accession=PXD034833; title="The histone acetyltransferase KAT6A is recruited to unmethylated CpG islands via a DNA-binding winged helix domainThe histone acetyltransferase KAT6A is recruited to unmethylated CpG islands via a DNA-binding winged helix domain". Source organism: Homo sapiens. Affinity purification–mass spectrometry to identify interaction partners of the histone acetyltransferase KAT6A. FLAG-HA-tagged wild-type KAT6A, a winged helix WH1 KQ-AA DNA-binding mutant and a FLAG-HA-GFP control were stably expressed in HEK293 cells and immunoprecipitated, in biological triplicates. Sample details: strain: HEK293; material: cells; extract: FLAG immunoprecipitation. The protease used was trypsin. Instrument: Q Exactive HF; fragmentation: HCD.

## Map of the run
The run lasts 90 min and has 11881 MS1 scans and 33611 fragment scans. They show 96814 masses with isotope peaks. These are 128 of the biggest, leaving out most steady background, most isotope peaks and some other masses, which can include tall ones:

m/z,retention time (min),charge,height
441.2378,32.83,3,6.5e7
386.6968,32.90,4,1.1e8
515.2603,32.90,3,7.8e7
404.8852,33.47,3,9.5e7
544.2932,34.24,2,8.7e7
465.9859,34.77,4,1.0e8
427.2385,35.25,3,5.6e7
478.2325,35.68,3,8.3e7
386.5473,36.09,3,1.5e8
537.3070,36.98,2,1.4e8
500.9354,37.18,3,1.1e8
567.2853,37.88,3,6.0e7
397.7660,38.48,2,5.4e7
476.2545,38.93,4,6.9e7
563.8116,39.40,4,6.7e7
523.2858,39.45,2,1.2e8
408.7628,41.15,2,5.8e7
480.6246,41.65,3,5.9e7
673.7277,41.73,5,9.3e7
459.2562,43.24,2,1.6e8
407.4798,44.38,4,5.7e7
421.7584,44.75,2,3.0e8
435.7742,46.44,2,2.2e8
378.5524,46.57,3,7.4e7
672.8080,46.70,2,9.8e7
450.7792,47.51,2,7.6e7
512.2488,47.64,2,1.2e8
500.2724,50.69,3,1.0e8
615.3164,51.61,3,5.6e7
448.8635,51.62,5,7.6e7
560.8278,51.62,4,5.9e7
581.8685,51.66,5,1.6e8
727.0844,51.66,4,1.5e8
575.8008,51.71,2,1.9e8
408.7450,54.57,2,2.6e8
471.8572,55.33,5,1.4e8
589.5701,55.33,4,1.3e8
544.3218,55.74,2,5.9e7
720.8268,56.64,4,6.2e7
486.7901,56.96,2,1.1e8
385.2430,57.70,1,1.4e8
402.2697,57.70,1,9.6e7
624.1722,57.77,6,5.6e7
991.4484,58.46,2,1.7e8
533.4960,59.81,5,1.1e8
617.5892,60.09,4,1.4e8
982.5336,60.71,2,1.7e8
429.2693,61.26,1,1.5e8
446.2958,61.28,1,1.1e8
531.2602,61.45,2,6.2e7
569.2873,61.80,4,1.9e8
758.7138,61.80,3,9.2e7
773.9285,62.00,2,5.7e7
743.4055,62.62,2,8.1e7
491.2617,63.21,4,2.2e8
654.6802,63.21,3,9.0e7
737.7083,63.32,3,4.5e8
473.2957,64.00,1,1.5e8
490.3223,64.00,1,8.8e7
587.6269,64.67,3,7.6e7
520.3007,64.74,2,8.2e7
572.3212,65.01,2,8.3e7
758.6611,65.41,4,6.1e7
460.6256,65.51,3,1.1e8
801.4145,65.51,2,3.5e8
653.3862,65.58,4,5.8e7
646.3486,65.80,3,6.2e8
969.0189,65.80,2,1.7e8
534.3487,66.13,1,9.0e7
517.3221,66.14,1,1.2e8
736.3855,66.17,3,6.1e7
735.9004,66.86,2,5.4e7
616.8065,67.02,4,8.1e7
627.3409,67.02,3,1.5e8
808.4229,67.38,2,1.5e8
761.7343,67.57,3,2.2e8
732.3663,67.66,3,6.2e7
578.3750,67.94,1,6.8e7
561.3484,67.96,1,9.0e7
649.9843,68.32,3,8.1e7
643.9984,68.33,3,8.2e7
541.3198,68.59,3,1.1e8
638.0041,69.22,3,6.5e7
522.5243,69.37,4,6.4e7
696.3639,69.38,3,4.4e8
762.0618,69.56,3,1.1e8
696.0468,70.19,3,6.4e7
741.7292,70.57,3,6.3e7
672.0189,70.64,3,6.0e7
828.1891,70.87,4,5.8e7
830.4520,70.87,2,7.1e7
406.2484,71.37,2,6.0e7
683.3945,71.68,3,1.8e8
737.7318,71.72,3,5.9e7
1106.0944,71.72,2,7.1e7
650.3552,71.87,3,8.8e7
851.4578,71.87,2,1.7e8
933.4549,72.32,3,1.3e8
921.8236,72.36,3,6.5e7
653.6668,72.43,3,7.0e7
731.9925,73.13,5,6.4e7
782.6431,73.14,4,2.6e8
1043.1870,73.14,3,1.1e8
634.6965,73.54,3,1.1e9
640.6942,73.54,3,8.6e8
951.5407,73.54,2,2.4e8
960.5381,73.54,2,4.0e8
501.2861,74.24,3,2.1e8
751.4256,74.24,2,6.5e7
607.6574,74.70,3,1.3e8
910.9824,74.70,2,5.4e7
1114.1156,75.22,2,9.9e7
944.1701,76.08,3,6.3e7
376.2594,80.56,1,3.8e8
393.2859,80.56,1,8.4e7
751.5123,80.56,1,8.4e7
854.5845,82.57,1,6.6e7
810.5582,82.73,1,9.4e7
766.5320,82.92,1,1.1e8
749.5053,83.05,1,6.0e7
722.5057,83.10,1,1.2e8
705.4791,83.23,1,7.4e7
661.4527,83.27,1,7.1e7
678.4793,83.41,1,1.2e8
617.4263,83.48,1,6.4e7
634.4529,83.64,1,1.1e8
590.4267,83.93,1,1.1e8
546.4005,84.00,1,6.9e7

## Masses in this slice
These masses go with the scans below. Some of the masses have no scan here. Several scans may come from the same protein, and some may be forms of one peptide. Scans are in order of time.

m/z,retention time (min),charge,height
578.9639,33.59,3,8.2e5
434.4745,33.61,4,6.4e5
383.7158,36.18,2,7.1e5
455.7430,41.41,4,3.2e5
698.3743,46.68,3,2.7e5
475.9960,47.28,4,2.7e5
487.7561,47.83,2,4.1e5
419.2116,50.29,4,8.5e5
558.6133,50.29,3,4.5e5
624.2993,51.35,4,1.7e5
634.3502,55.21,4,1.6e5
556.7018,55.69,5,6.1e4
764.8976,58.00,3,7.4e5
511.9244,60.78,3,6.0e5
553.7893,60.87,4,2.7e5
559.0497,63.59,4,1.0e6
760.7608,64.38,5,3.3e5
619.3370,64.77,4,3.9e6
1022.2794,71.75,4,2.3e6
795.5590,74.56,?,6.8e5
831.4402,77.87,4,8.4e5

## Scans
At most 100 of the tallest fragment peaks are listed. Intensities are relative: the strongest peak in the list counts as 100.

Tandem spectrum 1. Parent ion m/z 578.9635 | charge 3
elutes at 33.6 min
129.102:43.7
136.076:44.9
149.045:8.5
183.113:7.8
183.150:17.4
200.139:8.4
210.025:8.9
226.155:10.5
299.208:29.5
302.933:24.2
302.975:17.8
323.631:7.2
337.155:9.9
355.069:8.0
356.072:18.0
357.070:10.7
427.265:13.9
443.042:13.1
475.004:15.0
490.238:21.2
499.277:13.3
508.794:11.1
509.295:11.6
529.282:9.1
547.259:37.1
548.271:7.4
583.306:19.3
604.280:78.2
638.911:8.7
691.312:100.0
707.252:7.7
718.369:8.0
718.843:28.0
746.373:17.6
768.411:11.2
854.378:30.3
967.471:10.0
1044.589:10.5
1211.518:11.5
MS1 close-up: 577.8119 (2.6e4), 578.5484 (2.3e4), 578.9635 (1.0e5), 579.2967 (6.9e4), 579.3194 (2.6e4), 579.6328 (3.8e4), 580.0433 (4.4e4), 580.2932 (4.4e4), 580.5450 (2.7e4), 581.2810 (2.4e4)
Fragment annotation: 490.238 -> y6; 547.259 -> y7 +G; 604.280 -> y8 +G; 691.312 -> y9 +S; 854.378 -> y10 +Y; 718.843 -> y15²⁺; 200.139 -> b2 +KA; 299.208 -> b3 +V; 337.155 -> y9-H2O²⁺; 183.113 -> b2-NH3; 226.155 -> internal PK; 583.306 -> internal PKEDI; 746.373 -> internal PKEDIY; 136.076 -> imm. Y
Candidates, best first:
* KAVPKEDIYSGGGGGGSR: 99%
From: Heterogeneous nuclear ribonucleoprotein A0 (HNRNPA0, Q13151)

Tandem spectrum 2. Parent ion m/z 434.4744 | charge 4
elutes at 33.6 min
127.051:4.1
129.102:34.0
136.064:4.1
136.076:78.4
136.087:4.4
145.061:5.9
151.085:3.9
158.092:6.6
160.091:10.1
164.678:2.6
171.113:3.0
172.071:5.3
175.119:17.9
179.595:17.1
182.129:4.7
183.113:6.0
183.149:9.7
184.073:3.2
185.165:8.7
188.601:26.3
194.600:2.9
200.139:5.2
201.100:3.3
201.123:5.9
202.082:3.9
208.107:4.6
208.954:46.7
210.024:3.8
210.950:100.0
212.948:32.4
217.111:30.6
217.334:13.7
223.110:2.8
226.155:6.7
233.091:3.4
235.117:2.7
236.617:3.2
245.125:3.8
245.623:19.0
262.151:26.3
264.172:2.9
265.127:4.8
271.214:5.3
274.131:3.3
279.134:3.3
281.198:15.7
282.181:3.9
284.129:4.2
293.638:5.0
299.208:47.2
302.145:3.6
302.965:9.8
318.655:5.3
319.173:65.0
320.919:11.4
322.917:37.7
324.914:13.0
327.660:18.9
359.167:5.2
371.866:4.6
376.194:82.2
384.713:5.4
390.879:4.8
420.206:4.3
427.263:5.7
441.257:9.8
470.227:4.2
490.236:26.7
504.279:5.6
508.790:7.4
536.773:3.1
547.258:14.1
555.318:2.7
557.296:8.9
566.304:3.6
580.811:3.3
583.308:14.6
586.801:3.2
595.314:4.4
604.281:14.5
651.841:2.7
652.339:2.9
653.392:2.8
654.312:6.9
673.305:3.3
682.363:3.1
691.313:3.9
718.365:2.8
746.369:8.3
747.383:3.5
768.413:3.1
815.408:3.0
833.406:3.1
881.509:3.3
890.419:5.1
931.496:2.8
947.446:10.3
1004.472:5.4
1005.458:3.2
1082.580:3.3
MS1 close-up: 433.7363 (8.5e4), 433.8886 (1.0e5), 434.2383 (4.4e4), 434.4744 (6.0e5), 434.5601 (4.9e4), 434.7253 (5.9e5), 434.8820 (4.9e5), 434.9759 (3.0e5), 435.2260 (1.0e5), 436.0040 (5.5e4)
Same neutral mass as scan 1, at another charge and at about the same time. Recurring here: that scan's b2, b3, y6, y7, y8 and y9.
Fragment annotation: 175.119 -> y1 +R; 262.151 -> y2 +S; 319.173 -> y3 +G; 160.091 -> y3²⁺; 376.194 -> y4 +G; 188.601 -> y4²⁺; 217.111 -> y5²⁺ +G; 490.236 -> y6 +G; 245.623 -> y6²⁺; 547.258 -> y7 +G; 274.131 -> y7²⁺; 604.281 -> y8 +G; 691.313 -> y9 +S; 200.139 -> b2 +KA; 299.208 -> b3 +V; 653.392 -> b6 +PKE; 384.713 -> b7²⁺ +D; 881.509 -> b8 +I; 441.257 -> b8²⁺; 566.304 -> b10²⁺ +YS; 651.841 -> b13²⁺ +GGG; 158.092 -> y1-NH3; 245.125 -> y2-NH3; 302.145 -> y3-NH3; 151.085 -> y3-H2O²⁺; 359.167 -> y4-NH3; 179.595 -> y4-H2O²⁺; 208.107 -> y5-H2O²⁺; 236.617 -> y6-H2O²⁺; 265.127 -> y7-H2O²⁺; 293.638 -> y8-H2O²⁺; 673.305 -> y9-H2O; 182.129 -> b2-H2O; 183.113 -> b2-NH3; 281.198 -> b3-H2O; 282.181 -> b3-NH3; 557.296 -> b10-H2O²⁺; 271.214 -> a3; 127.051 -> internal SG-H2O; 145.061 -> internal SG; 171.113 -> internal AV; 172.071 -> internal GGG; 184.073 -> internal SGG-H2O; 202.082 -> internal SGG; 226.155 -> internal PK; 470.227 -> internal PKED; 583.308 -> internal PKEDI; 746.369 -> internal PKEDIY; 136.076 -> imm. Y; 652.339 -> b13²⁺+i
Candidates, best first:
* KAVPKEDIYSGGGGGGSR: 99%
From: Heterogeneous nuclear ribonucleoprotein A0 (HNRNPA0, Q13151)

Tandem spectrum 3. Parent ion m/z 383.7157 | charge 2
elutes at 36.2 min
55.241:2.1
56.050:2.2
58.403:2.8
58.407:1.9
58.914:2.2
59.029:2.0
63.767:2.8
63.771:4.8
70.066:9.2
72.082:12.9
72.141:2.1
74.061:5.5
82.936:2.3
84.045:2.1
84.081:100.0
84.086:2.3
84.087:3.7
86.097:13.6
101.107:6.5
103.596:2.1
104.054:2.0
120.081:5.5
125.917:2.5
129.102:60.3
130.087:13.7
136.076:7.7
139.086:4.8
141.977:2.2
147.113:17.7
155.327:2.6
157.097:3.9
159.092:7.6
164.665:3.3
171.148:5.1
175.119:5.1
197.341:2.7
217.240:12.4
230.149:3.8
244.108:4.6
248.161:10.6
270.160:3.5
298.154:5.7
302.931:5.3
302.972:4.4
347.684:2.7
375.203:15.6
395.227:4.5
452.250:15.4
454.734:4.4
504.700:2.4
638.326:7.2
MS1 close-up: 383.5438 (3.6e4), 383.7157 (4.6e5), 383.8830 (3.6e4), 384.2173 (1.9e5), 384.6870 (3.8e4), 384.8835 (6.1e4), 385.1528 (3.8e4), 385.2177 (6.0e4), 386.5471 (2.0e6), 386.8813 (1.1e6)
Fragment annotation: no assignments
Candidates, best first: unidentified

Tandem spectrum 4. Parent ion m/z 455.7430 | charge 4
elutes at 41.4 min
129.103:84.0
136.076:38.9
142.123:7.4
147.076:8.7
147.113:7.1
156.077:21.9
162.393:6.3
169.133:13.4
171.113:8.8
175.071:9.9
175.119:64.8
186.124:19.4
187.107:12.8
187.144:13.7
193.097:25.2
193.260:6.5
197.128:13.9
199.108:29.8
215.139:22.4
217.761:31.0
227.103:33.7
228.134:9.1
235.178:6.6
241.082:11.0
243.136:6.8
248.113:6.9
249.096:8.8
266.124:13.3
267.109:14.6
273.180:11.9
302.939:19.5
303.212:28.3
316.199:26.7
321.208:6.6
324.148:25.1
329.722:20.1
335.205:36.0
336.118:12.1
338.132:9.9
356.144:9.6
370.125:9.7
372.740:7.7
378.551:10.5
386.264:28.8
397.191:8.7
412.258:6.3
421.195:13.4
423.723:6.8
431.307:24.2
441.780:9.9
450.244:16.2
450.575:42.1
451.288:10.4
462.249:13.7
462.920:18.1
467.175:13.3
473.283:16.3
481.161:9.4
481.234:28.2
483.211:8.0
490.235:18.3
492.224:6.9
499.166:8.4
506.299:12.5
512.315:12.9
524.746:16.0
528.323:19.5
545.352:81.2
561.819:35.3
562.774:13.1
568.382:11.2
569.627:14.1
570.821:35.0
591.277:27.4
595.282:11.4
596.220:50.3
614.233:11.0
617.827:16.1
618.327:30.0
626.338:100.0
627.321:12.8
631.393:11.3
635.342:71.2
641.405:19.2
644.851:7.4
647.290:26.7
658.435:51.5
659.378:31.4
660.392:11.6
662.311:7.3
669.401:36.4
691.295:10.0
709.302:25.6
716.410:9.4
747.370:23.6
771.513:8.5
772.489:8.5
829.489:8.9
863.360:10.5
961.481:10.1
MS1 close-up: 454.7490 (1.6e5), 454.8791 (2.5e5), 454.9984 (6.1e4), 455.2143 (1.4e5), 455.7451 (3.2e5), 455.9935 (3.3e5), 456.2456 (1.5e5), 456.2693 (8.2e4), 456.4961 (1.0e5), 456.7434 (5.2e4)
Fragment annotation: 156.077 -> y1 +H; 421.195 -> y3 +HQ; 647.290 -> y5 +PE; 324.148 -> y5²⁺; 863.360 -> y7 +SE; 524.746 -> y9²⁺ +GK; 569.627 -> y14³⁺; 512.315 -> b4; 659.378 -> b5 +F; 829.489 -> b7 +LG; 266.124 -> y2-H2O; 267.109 -> y2-NH3; 631.393 -> a5
Candidates, best first:
* ILREFLGKSEPEHQH: 90%
From: Lysophosphatidylserine lipase ABHD12 (ABHD12, Q8N2K0)

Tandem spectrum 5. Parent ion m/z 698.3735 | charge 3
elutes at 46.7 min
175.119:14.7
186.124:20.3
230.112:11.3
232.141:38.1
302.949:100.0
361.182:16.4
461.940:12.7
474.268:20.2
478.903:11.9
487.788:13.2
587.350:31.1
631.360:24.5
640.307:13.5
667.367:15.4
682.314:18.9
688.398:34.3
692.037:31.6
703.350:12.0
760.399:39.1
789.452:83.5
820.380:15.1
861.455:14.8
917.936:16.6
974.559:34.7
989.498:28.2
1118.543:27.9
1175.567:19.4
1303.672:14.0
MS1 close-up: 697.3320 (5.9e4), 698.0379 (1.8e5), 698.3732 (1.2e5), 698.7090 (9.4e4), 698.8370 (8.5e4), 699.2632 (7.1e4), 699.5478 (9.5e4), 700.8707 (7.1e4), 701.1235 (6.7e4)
Fragment annotation: 175.119 -> y1 +R; 232.141 -> y2 +G; 361.182 -> y3 +E; 474.268 -> y4 +L; 587.350 -> y5 +L; 703.350 -> b13²⁺; 692.037 -> parent-NH3³⁺
Candidates, best first:
* MSSMTSVQKQSIPVLLEGR as its M+2 isotope: 90%
From: ATP-dependent DNA helicase DDX31 (DDX31, Q9H8H2)

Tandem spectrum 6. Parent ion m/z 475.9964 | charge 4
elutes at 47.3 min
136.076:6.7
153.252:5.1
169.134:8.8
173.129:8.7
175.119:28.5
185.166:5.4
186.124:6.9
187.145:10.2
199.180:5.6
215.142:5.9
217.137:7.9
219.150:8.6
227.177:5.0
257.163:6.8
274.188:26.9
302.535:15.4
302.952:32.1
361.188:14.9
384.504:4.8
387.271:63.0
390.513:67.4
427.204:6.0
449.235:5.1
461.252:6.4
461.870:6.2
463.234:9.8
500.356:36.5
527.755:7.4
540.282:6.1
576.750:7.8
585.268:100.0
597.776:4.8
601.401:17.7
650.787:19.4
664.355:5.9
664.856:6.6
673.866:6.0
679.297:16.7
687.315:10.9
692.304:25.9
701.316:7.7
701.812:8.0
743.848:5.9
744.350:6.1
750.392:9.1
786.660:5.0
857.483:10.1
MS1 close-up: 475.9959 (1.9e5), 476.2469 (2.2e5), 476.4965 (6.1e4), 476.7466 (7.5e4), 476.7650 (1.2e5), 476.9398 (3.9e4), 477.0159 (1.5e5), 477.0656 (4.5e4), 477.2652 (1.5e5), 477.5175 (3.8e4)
Fragment annotation: 175.119 -> y1 +R; 274.188 -> y2 +V; 387.271 -> y3 +L; 500.356 -> y4 +L; 601.401 -> y5 +T; 463.234 -> b7²⁺; 527.755 -> b8²⁺ +E; 585.268 -> b9²⁺ +D; 390.513 -> b9³⁺; 650.787 -> b10²⁺ +M; 701.316 -> b11²⁺ +T; 257.163 -> y2-NH3; 576.750 -> b9-NH3²⁺; 692.304 -> b11-H2O²⁺; 187.145 -> internal TL-CO; 199.180 -> internal LL-CO; 215.142 -> internal TL; 227.177 -> internal LL; 701.812 -> b11²⁺+i
Candidates, best first:
* ARFC[Carbamidomethyl]PRHEDMTLLVR: 99%
From: TGF-beta-activated kinase 1 and MAP3K7-binding protein 1 (TAB1, Q15750)

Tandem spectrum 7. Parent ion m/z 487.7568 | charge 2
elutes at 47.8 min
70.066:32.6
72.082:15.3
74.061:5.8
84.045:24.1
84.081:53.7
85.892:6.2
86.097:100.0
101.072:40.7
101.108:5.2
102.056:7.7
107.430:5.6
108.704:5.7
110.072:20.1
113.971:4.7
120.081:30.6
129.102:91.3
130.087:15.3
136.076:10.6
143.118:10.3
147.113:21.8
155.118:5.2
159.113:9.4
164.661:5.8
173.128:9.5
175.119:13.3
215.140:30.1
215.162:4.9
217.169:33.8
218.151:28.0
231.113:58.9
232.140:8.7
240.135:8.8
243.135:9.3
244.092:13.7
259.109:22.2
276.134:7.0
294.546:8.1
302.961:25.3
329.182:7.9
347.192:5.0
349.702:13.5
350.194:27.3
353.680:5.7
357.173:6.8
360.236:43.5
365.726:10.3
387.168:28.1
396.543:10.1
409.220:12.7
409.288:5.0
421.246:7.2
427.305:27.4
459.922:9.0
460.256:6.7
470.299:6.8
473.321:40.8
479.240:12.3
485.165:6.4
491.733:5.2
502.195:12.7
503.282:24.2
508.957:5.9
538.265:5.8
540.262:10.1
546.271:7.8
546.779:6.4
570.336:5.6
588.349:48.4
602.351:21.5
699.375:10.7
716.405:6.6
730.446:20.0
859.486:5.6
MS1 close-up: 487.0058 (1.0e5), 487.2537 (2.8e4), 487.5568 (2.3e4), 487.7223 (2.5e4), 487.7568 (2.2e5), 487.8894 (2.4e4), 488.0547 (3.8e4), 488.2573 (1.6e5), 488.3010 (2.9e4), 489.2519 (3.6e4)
Fragment annotation: 147.113 -> y1 +K; 360.236 -> y3 +GR; 473.321 -> y4 +L; 588.349 -> y5 +D; 716.405 -> y6 +Q; 259.109 -> b2 +[Gln->pyro-Glu]-QF; 387.168 -> b3 +Q; 502.195 -> b4 +D; 129.102 -> y1-H2O; 130.087 -> y1-NH3; 570.336 -> y5-H2O; 699.375 -> y6-NH3; 349.702 -> y6-H2O²⁺; 350.194 -> y6-NH3²⁺; 485.165 -> b4-NH3; 84.045 -> a1; 231.113 -> a2; 479.240 -> parent-NH3²⁺; 244.092 -> internal QD; 276.134 -> internal FQ; 84.081 -> imm. K-NH3; 86.097 -> imm. L/I; 101.072 -> imm. Q; 101.108 -> imm. K; 120.081 -> imm. F
Candidates, best first:
* [Gln->pyro-Glu]-QFQDLGRK: 99%
From: Probable ATP-dependent RNA helicase DDX23 (DDX23, Q9BUQ8)

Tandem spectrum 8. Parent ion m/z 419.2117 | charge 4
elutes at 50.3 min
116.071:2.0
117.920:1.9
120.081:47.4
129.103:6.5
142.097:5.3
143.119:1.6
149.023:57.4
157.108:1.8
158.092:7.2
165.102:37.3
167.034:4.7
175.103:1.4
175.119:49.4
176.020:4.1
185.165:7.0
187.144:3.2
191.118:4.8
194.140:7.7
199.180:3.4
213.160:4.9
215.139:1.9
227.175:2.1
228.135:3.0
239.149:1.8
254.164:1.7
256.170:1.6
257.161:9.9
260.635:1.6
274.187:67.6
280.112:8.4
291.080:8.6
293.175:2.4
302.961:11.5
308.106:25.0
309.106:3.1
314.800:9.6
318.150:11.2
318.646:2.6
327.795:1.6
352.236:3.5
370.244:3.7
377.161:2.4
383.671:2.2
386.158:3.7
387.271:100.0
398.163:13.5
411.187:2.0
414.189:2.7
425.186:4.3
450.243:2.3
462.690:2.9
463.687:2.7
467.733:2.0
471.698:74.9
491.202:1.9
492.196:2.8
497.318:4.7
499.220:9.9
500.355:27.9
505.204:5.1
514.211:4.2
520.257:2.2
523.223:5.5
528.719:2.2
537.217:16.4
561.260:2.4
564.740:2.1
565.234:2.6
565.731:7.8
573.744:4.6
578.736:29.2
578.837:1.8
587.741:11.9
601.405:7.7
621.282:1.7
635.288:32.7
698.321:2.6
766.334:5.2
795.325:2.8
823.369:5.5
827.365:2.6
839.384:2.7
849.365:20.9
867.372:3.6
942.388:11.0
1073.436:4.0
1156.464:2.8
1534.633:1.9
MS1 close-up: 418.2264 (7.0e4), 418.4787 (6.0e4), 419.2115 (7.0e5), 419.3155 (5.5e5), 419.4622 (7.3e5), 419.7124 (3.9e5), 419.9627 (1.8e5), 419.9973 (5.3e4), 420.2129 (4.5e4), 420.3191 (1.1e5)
Relative to scan 6, the neutral mass is about 227.14 Da lighter. Shared peaks include that scan's y1, y2, y3, y4 and y5. Shifted by that mass, divided by the ion's charge: that scan's b8²⁺ to 414.189 (b6²⁺ here), b9²⁺ to 471.698 (b7²⁺ here), b9³⁺ to 314.800 (b7³⁺ here), b10²⁺ to 537.217 (b8²⁺ here), b11²⁺ to 587.741 (b9²⁺ here).
Fragment annotation: 175.119 -> y1 +R; 274.187 -> y2 +V; 387.271 -> y3 +L; 194.140 -> y3²⁺; 500.355 -> y4 +L; 601.405 -> y5 +T; 308.106 -> b2 +FC[Carbamidomethyl]; 561.260 -> b4 +PR; 698.321 -> b5 +H; 827.365 -> b6 +E; 414.189 -> b6²⁺; 942.388 -> b7 +D; 471.698 -> b7²⁺; 314.800 -> b7³⁺; 1073.436 -> b8 +M; 537.217 -> b8²⁺; 587.741 -> b9²⁺ +T; 157.108 -> y1-H2O; 158.092 -> y1-NH3; 257.161 -> y2-NH3; 370.244 -> y3-NH3; 462.690 -> b7-H2O²⁺; 1156.464 -> b9-H2O; 578.736 -> b9-H2O²⁺; 280.112 -> a2; 377.161 -> a3; 185.165 -> internal LV-CO; 187.144 -> internal TL-CO; 199.180 -> internal LL-CO; 213.160 -> internal LV; 215.139 -> internal TL; 227.175 -> internal LL; 254.164 -> internal PR; 635.288 -> internal PRHED; 766.334 -> internal PRHEDM; 120.081 -> imm. F
Candidates, best first:
* FC[Carbamidomethyl]PRHEDMTLLVR: 99%
From: TGF-beta-activated kinase 1 and MAP3K7-binding protein 1 (TAB1, Q15750)

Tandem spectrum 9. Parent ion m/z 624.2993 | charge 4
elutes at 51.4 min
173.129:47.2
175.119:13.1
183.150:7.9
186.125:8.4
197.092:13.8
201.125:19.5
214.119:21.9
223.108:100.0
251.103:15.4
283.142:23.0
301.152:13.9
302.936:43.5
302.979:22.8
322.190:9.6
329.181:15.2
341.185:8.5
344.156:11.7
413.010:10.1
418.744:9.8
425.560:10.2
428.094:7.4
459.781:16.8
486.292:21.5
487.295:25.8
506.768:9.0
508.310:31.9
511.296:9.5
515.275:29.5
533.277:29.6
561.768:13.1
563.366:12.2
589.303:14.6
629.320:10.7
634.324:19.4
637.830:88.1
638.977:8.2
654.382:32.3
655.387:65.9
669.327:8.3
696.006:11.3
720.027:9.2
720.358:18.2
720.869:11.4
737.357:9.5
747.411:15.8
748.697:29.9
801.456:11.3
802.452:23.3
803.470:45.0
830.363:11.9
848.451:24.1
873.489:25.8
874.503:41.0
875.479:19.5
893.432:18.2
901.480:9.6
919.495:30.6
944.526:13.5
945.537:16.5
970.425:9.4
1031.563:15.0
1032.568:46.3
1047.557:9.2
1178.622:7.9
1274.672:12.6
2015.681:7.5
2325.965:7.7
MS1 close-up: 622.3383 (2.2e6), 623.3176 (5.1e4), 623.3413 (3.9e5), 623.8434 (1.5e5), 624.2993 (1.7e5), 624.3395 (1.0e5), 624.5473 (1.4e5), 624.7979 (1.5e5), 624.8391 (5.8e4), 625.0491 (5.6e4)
Fragment annotation: 175.119 -> y1 +R; 322.190 -> y2 +F; 563.366 -> y4 +LK; 418.744 -> y6²⁺ +SW; 589.303 -> y9²⁺ +PED; 637.830 -> y10²⁺ +P; 425.560 -> y10³⁺; 893.432 -> y15²⁺; 696.006 -> y18³⁺ +DGK; 748.697 -> y20³⁺ +SA; 251.103 -> b2 +SY; 629.320 -> y10-NH3²⁺; 223.108 -> a2; 301.152 -> internal DGK
Candidates, best first:
* SYSADGKGTESHPPEDSWLKFR: 90%
From: TGF-beta-activated kinase 1 and MAP3K7-binding protein 1 (TAB1, Q15750)

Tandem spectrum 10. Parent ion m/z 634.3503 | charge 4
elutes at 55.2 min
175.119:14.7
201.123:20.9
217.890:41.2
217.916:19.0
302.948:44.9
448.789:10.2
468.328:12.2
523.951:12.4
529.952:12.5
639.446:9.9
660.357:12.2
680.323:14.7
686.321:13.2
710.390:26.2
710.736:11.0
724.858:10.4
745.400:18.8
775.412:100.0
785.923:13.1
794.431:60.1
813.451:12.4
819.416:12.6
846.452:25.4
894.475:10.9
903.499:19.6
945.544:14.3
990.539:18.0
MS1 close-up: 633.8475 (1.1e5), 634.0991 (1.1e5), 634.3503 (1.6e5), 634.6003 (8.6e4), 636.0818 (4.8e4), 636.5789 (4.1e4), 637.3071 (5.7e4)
Fragment annotation: 175.119 -> y1 +R; 775.412 -> y7; 903.499 -> y8 +K; 990.539 -> y9 +S; 710.390 -> y13²⁺; 794.431 -> y15²⁺ +PA; 529.952 -> y15³⁺; 894.475 -> y17²⁺ +TV; 710.736 -> y20³⁺ +TLK; 201.123 -> b2 +IS; 745.400 -> b7; 846.452 -> b8 +T; 660.357 -> y6-H2O; 785.923 -> y15-NH3²⁺
Candidates, best first:
* ISDSTLKTVPATSQLSKPGTTMLR as its M+2 isotope: 90%
From: YEATS domain-containing protein 2 (YEATS2, Q9ULM3)

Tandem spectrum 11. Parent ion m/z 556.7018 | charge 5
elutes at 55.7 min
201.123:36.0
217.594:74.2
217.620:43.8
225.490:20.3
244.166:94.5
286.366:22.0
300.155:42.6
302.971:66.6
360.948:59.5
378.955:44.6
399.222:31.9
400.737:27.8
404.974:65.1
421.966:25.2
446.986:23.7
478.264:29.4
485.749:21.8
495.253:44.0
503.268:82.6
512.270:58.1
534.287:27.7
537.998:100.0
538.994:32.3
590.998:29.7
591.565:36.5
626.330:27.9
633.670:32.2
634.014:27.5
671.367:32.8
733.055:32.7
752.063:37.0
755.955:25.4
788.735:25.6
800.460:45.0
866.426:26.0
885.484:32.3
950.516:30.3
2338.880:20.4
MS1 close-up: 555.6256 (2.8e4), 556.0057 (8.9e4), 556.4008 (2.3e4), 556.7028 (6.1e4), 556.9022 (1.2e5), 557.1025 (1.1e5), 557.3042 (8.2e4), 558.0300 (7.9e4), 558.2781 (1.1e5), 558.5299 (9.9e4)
Fragment annotation: 244.166 -> y2 +PK; 800.460 -> y7; 400.737 -> y7²⁺; 755.955 -> y13²⁺; 885.484 -> y16²⁺ +SGD; 633.670 -> y17³⁺ +E; 671.367 -> y18³⁺ +L; 300.155 -> b3 +AVE; 399.222 -> b4 +V
Candidates, best first:
* AVEVQGPSLESGDHGKIKFPTMKVPK: 90%
From: Neuroblast differentiation-associated protein AHNAK (AHNAK, Q09666)

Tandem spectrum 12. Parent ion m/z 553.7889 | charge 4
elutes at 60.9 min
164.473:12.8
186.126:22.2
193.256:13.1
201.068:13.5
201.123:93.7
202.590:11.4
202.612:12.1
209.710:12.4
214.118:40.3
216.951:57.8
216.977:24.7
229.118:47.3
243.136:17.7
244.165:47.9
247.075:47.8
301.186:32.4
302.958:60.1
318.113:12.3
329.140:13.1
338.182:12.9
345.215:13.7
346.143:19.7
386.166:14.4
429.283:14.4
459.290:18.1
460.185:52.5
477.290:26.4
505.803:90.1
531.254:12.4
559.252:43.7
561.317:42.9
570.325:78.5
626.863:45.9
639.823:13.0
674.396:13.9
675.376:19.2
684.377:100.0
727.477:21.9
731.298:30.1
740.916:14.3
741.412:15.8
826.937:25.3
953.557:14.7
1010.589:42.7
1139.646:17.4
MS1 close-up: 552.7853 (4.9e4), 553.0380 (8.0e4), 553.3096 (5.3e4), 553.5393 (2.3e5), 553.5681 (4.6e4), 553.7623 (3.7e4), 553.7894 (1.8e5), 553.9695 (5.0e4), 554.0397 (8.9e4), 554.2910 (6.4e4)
Fragment annotation: 244.165 -> y2 +PK; 301.186 -> y3 +G; 429.283 -> y4 +K; 727.477 -> y7 +GKL; 477.290 -> y9²⁺ +PE; 1010.589 -> y10 +G; 505.803 -> y10²⁺; 1139.646 -> y11 +E; 570.325 -> y11²⁺; 626.863 -> y12²⁺ +I; 684.377 -> y13²⁺ +D; 740.916 -> y14²⁺ +I; 826.937 -> y16²⁺ +GD; 247.075 -> b2 +MD; 346.143 -> b3 +V; 460.185 -> b4 +N; 559.252 -> b5 +V; 731.298 -> b7 +GD; 561.317 -> y11-H2O²⁺; 675.376 -> y13-H2O²⁺; 531.254 -> a5; 201.123 -> internal DI-CO; 214.118 -> internal VN; 229.118 -> internal DI; 386.166 -> internal NVGD; 741.412 -> y14²⁺+i
Candidates, best first:
* MDVNVGDIDIEGPEGKLKGPK as its M+1 isotope: 99%
From: Neuroblast differentiation-associated protein AHNAK (AHNAK, Q09666)

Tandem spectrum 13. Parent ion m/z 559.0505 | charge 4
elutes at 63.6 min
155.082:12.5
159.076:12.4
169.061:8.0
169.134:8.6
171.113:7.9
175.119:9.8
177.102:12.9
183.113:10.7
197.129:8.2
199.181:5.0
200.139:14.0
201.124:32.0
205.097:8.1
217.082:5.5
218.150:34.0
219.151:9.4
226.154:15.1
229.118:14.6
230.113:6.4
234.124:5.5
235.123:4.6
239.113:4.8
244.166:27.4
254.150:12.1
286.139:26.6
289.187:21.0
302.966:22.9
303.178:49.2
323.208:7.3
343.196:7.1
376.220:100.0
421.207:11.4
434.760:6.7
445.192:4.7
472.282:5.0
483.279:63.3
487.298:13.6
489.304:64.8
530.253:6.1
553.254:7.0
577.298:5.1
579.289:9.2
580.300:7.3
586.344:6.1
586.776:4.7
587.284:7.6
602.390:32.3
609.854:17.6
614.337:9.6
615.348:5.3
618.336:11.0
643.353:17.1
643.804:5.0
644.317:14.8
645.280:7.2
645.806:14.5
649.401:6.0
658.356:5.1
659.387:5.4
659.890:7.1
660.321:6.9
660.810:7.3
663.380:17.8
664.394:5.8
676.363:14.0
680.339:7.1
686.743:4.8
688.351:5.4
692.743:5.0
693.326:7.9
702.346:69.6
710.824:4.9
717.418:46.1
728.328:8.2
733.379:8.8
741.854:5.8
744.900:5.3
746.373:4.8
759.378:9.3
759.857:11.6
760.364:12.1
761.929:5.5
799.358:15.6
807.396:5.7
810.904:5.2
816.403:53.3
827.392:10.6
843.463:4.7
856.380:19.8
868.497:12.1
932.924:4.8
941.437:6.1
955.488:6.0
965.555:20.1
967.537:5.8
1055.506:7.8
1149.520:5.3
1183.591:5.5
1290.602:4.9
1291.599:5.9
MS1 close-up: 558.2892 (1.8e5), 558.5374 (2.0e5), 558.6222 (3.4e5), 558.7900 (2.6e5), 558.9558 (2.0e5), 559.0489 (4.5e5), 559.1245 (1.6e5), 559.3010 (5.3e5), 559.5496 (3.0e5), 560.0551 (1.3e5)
Fragment annotation: 218.150 -> y2 +AK; 289.187 -> y3 +A; 376.220 -> y4 +S; 489.304 -> y5 +L; 602.390 -> y6 +L; 717.418 -> y7 +D; 171.113 -> b2 +IG; 286.139 -> b3 +D; 577.298 -> b5 +YK; 676.363 -> b6 +V; 702.346 -> b12²⁺; 816.403 -> b14²⁺ +ID; 200.139 -> y2-H2O; 201.124 -> y2-NH3; 658.356 -> b6-H2O; 807.396 -> b14-H2O²⁺; 230.113 -> internal SAA; 343.196 -> internal LSAA; 445.192 -> internal TDID
Candidates, best first:
* IGDYKVKYGYTDIDLLSAAK: 99%
From: TGF-beta-activated kinase 1 and MAP3K7-binding protein 1 (TAB1, Q15750)

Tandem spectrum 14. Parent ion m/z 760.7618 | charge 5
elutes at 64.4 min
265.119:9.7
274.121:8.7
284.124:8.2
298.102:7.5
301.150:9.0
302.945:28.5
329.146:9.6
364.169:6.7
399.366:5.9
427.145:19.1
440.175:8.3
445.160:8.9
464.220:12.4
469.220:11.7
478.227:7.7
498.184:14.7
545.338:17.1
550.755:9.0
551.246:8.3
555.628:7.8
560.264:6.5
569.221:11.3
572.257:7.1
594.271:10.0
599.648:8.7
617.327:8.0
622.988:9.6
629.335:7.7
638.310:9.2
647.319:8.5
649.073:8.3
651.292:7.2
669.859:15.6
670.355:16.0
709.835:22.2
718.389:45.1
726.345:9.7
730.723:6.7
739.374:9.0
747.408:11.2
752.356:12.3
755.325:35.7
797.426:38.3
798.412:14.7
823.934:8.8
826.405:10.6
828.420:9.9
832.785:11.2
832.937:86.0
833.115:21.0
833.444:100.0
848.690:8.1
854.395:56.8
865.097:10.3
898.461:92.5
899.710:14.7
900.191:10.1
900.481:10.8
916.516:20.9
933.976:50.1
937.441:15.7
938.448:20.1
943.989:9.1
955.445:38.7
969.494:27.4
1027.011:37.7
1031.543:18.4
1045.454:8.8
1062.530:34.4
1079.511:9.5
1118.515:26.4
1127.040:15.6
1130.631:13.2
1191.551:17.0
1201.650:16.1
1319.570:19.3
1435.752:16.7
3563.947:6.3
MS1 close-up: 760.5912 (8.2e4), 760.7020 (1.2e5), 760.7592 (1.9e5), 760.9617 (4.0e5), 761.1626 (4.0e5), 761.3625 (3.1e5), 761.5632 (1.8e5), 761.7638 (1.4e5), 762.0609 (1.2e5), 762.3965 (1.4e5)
Fragment annotation: 545.338 -> y4; 916.516 -> y8; 1031.543 -> y9 +D; 1130.631 -> y10 +V; 1201.650 -> y11 +A; 669.859 -> y12²⁺ +H; 1435.752 -> y13 +P; 718.389 -> y13²⁺; 797.426 -> y15²⁺ +AS; 832.937 -> y16²⁺ +A; 555.628 -> y16³⁺; 898.461 -> y17²⁺ +M; 933.976 -> y18²⁺ +A; 622.988 -> y18³⁺; 969.494 -> y19²⁺ +A; 1027.011 -> y20²⁺ +D; 1062.530 -> y21²⁺ +A; 1127.040 -> y22²⁺ +E; 1191.551 -> y23²⁺ +E; 551.246 -> b4; 755.325 -> b6 +GF; 854.395 -> b7 +V; 955.445 -> b8 +T; 478.227 -> b8²⁺; 1118.515 -> b9 +Y; 1319.570 -> b11 +SN; 709.835 -> b12²⁺ +V; 823.934 -> y16-H2O²⁺; 937.441 -> b8-H2O; 469.220 -> b8-H2O²⁺; 550.755 -> b9-H2O²⁺; 594.271 -> b10-H2O²⁺; 651.292 -> b11-H2O²⁺; 826.405 -> a7; 265.119 -> internal TY; 274.121 -> internal AAM; 301.150 -> internal SNV; 329.146 -> internal ADAA; 670.355 -> y12²⁺+i; 833.444 -> y16²⁺+i
Candidates, best first:
* SRC[Carbamidomethyl]FGFVTYSNVEEADAAMAASPHAVDGNTVELKR: 99%
From: Heterogeneous nuclear ribonucleoprotein A0 (HNRNPA0, Q13151)

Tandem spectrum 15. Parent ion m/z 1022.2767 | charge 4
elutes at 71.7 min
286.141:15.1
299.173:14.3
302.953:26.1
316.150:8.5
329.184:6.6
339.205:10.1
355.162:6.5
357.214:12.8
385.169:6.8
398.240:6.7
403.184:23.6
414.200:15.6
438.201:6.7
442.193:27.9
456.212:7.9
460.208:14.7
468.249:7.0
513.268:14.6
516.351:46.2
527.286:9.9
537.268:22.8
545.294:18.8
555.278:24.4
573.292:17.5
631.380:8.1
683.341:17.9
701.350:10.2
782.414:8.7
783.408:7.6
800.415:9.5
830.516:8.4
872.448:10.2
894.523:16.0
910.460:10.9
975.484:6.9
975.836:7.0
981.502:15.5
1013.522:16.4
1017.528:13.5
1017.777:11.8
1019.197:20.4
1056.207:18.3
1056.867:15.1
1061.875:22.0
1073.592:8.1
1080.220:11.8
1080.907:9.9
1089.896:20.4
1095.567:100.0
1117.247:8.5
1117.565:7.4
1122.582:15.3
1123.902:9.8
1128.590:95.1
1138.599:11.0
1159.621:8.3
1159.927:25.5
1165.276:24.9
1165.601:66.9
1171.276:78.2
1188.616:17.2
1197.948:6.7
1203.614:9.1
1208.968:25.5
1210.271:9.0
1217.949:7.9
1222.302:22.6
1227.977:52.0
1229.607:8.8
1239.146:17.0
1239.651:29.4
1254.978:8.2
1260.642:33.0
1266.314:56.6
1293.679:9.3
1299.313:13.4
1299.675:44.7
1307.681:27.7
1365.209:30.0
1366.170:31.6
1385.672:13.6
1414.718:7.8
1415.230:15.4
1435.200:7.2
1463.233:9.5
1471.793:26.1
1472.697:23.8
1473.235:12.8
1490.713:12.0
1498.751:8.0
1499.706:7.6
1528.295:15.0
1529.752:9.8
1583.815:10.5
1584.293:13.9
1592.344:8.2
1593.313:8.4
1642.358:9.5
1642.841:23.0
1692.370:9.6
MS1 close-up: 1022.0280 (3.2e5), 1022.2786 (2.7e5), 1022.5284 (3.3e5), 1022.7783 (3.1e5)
Fragment annotation: 516.351 -> y5; 631.380 -> y6 +D; 894.523 -> y16²⁺; 1073.592 -> y19²⁺ +NED; 1188.616 -> y21²⁺ +TE; 1239.146 -> y22²⁺ +T; 1307.681 -> y23²⁺ +H; 1365.209 -> y24²⁺ +D; 910.460 -> y24³⁺; 1414.718 -> y25²⁺ +V; 981.502 -> y26³⁺ +N; 1528.295 -> y27²⁺ +L; 1019.197 -> y27³⁺; 1592.344 -> y28²⁺ +Q; 1061.875 -> y28³⁺; 1642.841 -> y29²⁺ +T; 1095.567 -> y29³⁺; 1692.370 -> y30²⁺ +V; 1128.590 -> y30³⁺; 1171.276 -> y31³⁺ +Q; 1208.968 -> y32³⁺ +L; 1227.977 -> y33³⁺ +G; 1266.314 -> y34³⁺ +D; 403.184 -> b4; 460.208 -> b5 +G; 573.292 -> b6 +L; 701.350 -> b7 +Q; 800.415 -> b8 +V; 1463.233 -> y26-NH3²⁺; 1583.815 -> y28-NH3²⁺; 385.169 -> b4-H2O; 442.193 -> b5-H2O; 555.278 -> b6-H2O; 683.341 -> b7-H2O; 782.414 -> b8-H2O; 545.294 -> a6; 1017.528 -> parent-NH3⁴⁺; 286.141 -> internal DGL; 299.173 -> internal GLQ; 316.150 -> internal TVD; 329.184 -> internal QVT; 398.240 -> internal GLQV; 414.200 -> internal DGLQ; 1017.777 -> parent-NH3⁴⁺+i; 1239.651 -> y22²⁺+i; 1415.230 -> y25²⁺+i
Candidates, best first:
* STVDGLQVTQLNVDHTTENEDELFRLSQLGLDAGKIK as its M+2 isotope: 98%
From: TGF-beta-activated kinase 1 and MAP3K7-binding protein 1 (TAB1, Q15750)

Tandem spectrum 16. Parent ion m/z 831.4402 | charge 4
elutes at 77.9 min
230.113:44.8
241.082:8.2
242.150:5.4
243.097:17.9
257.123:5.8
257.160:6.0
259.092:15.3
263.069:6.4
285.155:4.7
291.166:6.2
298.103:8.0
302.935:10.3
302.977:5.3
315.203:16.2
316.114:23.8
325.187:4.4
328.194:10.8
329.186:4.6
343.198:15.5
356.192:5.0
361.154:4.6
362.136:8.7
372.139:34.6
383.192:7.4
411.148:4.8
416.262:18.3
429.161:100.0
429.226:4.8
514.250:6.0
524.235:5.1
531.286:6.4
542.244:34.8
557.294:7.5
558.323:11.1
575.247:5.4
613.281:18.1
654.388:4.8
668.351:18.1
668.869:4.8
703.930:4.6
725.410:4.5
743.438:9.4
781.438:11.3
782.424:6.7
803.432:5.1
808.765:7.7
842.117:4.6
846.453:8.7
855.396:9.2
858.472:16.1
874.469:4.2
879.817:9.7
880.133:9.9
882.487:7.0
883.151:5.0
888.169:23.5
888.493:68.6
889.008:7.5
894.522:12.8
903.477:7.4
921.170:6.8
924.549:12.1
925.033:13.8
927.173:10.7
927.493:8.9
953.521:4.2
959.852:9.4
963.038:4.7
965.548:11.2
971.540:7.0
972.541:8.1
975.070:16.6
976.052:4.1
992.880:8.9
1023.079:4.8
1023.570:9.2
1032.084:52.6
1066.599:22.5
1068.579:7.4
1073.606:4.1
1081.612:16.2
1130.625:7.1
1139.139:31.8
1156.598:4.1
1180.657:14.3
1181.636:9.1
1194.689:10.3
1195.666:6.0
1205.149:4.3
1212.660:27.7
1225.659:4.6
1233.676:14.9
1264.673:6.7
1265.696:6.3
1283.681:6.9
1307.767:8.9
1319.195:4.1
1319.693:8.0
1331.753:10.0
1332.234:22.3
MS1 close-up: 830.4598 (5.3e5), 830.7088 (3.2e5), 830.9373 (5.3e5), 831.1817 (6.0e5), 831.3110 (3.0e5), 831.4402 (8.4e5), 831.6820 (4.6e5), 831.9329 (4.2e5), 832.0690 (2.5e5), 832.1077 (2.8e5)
Fragment annotation: no assignments
Candidates, best first: no peptide assigned

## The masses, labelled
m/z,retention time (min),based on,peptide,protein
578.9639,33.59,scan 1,KAVPKEDIYSGGGGGGSR,HNRNPA0
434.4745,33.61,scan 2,KAVPKEDIYSGGGGGGSR,HNRNPA0
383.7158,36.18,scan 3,not assigned,-
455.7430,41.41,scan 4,ILREFLGKSEPEHQH,ABHD12
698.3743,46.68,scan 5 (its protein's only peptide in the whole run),MSSMTSVQKQSIPVLLEGR as its M+2 isotope,DDX31 (rests on one peptide)
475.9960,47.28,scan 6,ARFC[Carbamidomethyl]PRHEDMTLLVR,TAB1
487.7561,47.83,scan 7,[Gln->pyro-Glu]-QFQDLGRK,DDX23
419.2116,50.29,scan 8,FC[Carbamidomethyl]PRHEDMTLLVR,TAB1
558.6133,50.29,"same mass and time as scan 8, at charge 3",FC[Carbamidomethyl]PRHEDMTLLVR,TAB1
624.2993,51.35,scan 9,SYSADGKGTESHPPEDSWLKFR,TAB1
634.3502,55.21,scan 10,ISDSTLKTVPATSQLSKPGTTMLR as its M+2 isotope,YEATS2
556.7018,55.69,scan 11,AVEVQGPSLESGDHGKIKFPTMKVPK,AHNAK
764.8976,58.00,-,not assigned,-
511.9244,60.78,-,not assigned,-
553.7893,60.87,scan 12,MDVNVGDIDIEGPEGKLKGPK as its M+1 isotope,AHNAK
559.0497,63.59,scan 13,IGDYKVKYGYTDIDLLSAAK,TAB1
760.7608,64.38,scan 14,SRC[Carbamidomethyl]FGFVTYSNVEEADAAMAASPHAVDGNTVELKR,HNRNPA0
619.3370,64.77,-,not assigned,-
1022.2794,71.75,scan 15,STVDGLQVTQLNVDHTTENEDELFRLSQLGLDAGKIK as its M+2 isotope,TAB1
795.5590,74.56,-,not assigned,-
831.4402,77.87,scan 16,not assigned,-

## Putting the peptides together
- Scans 1, 2 and 14: 2 peptides of Heterogeneous nuclear ribonucleoprotein A0 (HNRNPA0, Q13151). These scans cover residues 47-81 and 172-189 of its 305 residues.
- Scans 6, 8, 9, 13 and 15: 5 peptides of TGF-beta-activated kinase 1 and MAP3K7-binding protein 1 (TAB1, Q15750). These scans cover residues 36-57, 193-229, 243-262 and 349-363 of its 504 residues.
- Scans 11 and 12: 2 peptides of Neuroblast differentiation-associated protein AHNAK (AHNAK, Q09666). These scans cover residues 288-313 and 1620-1640 of its 5890 residues.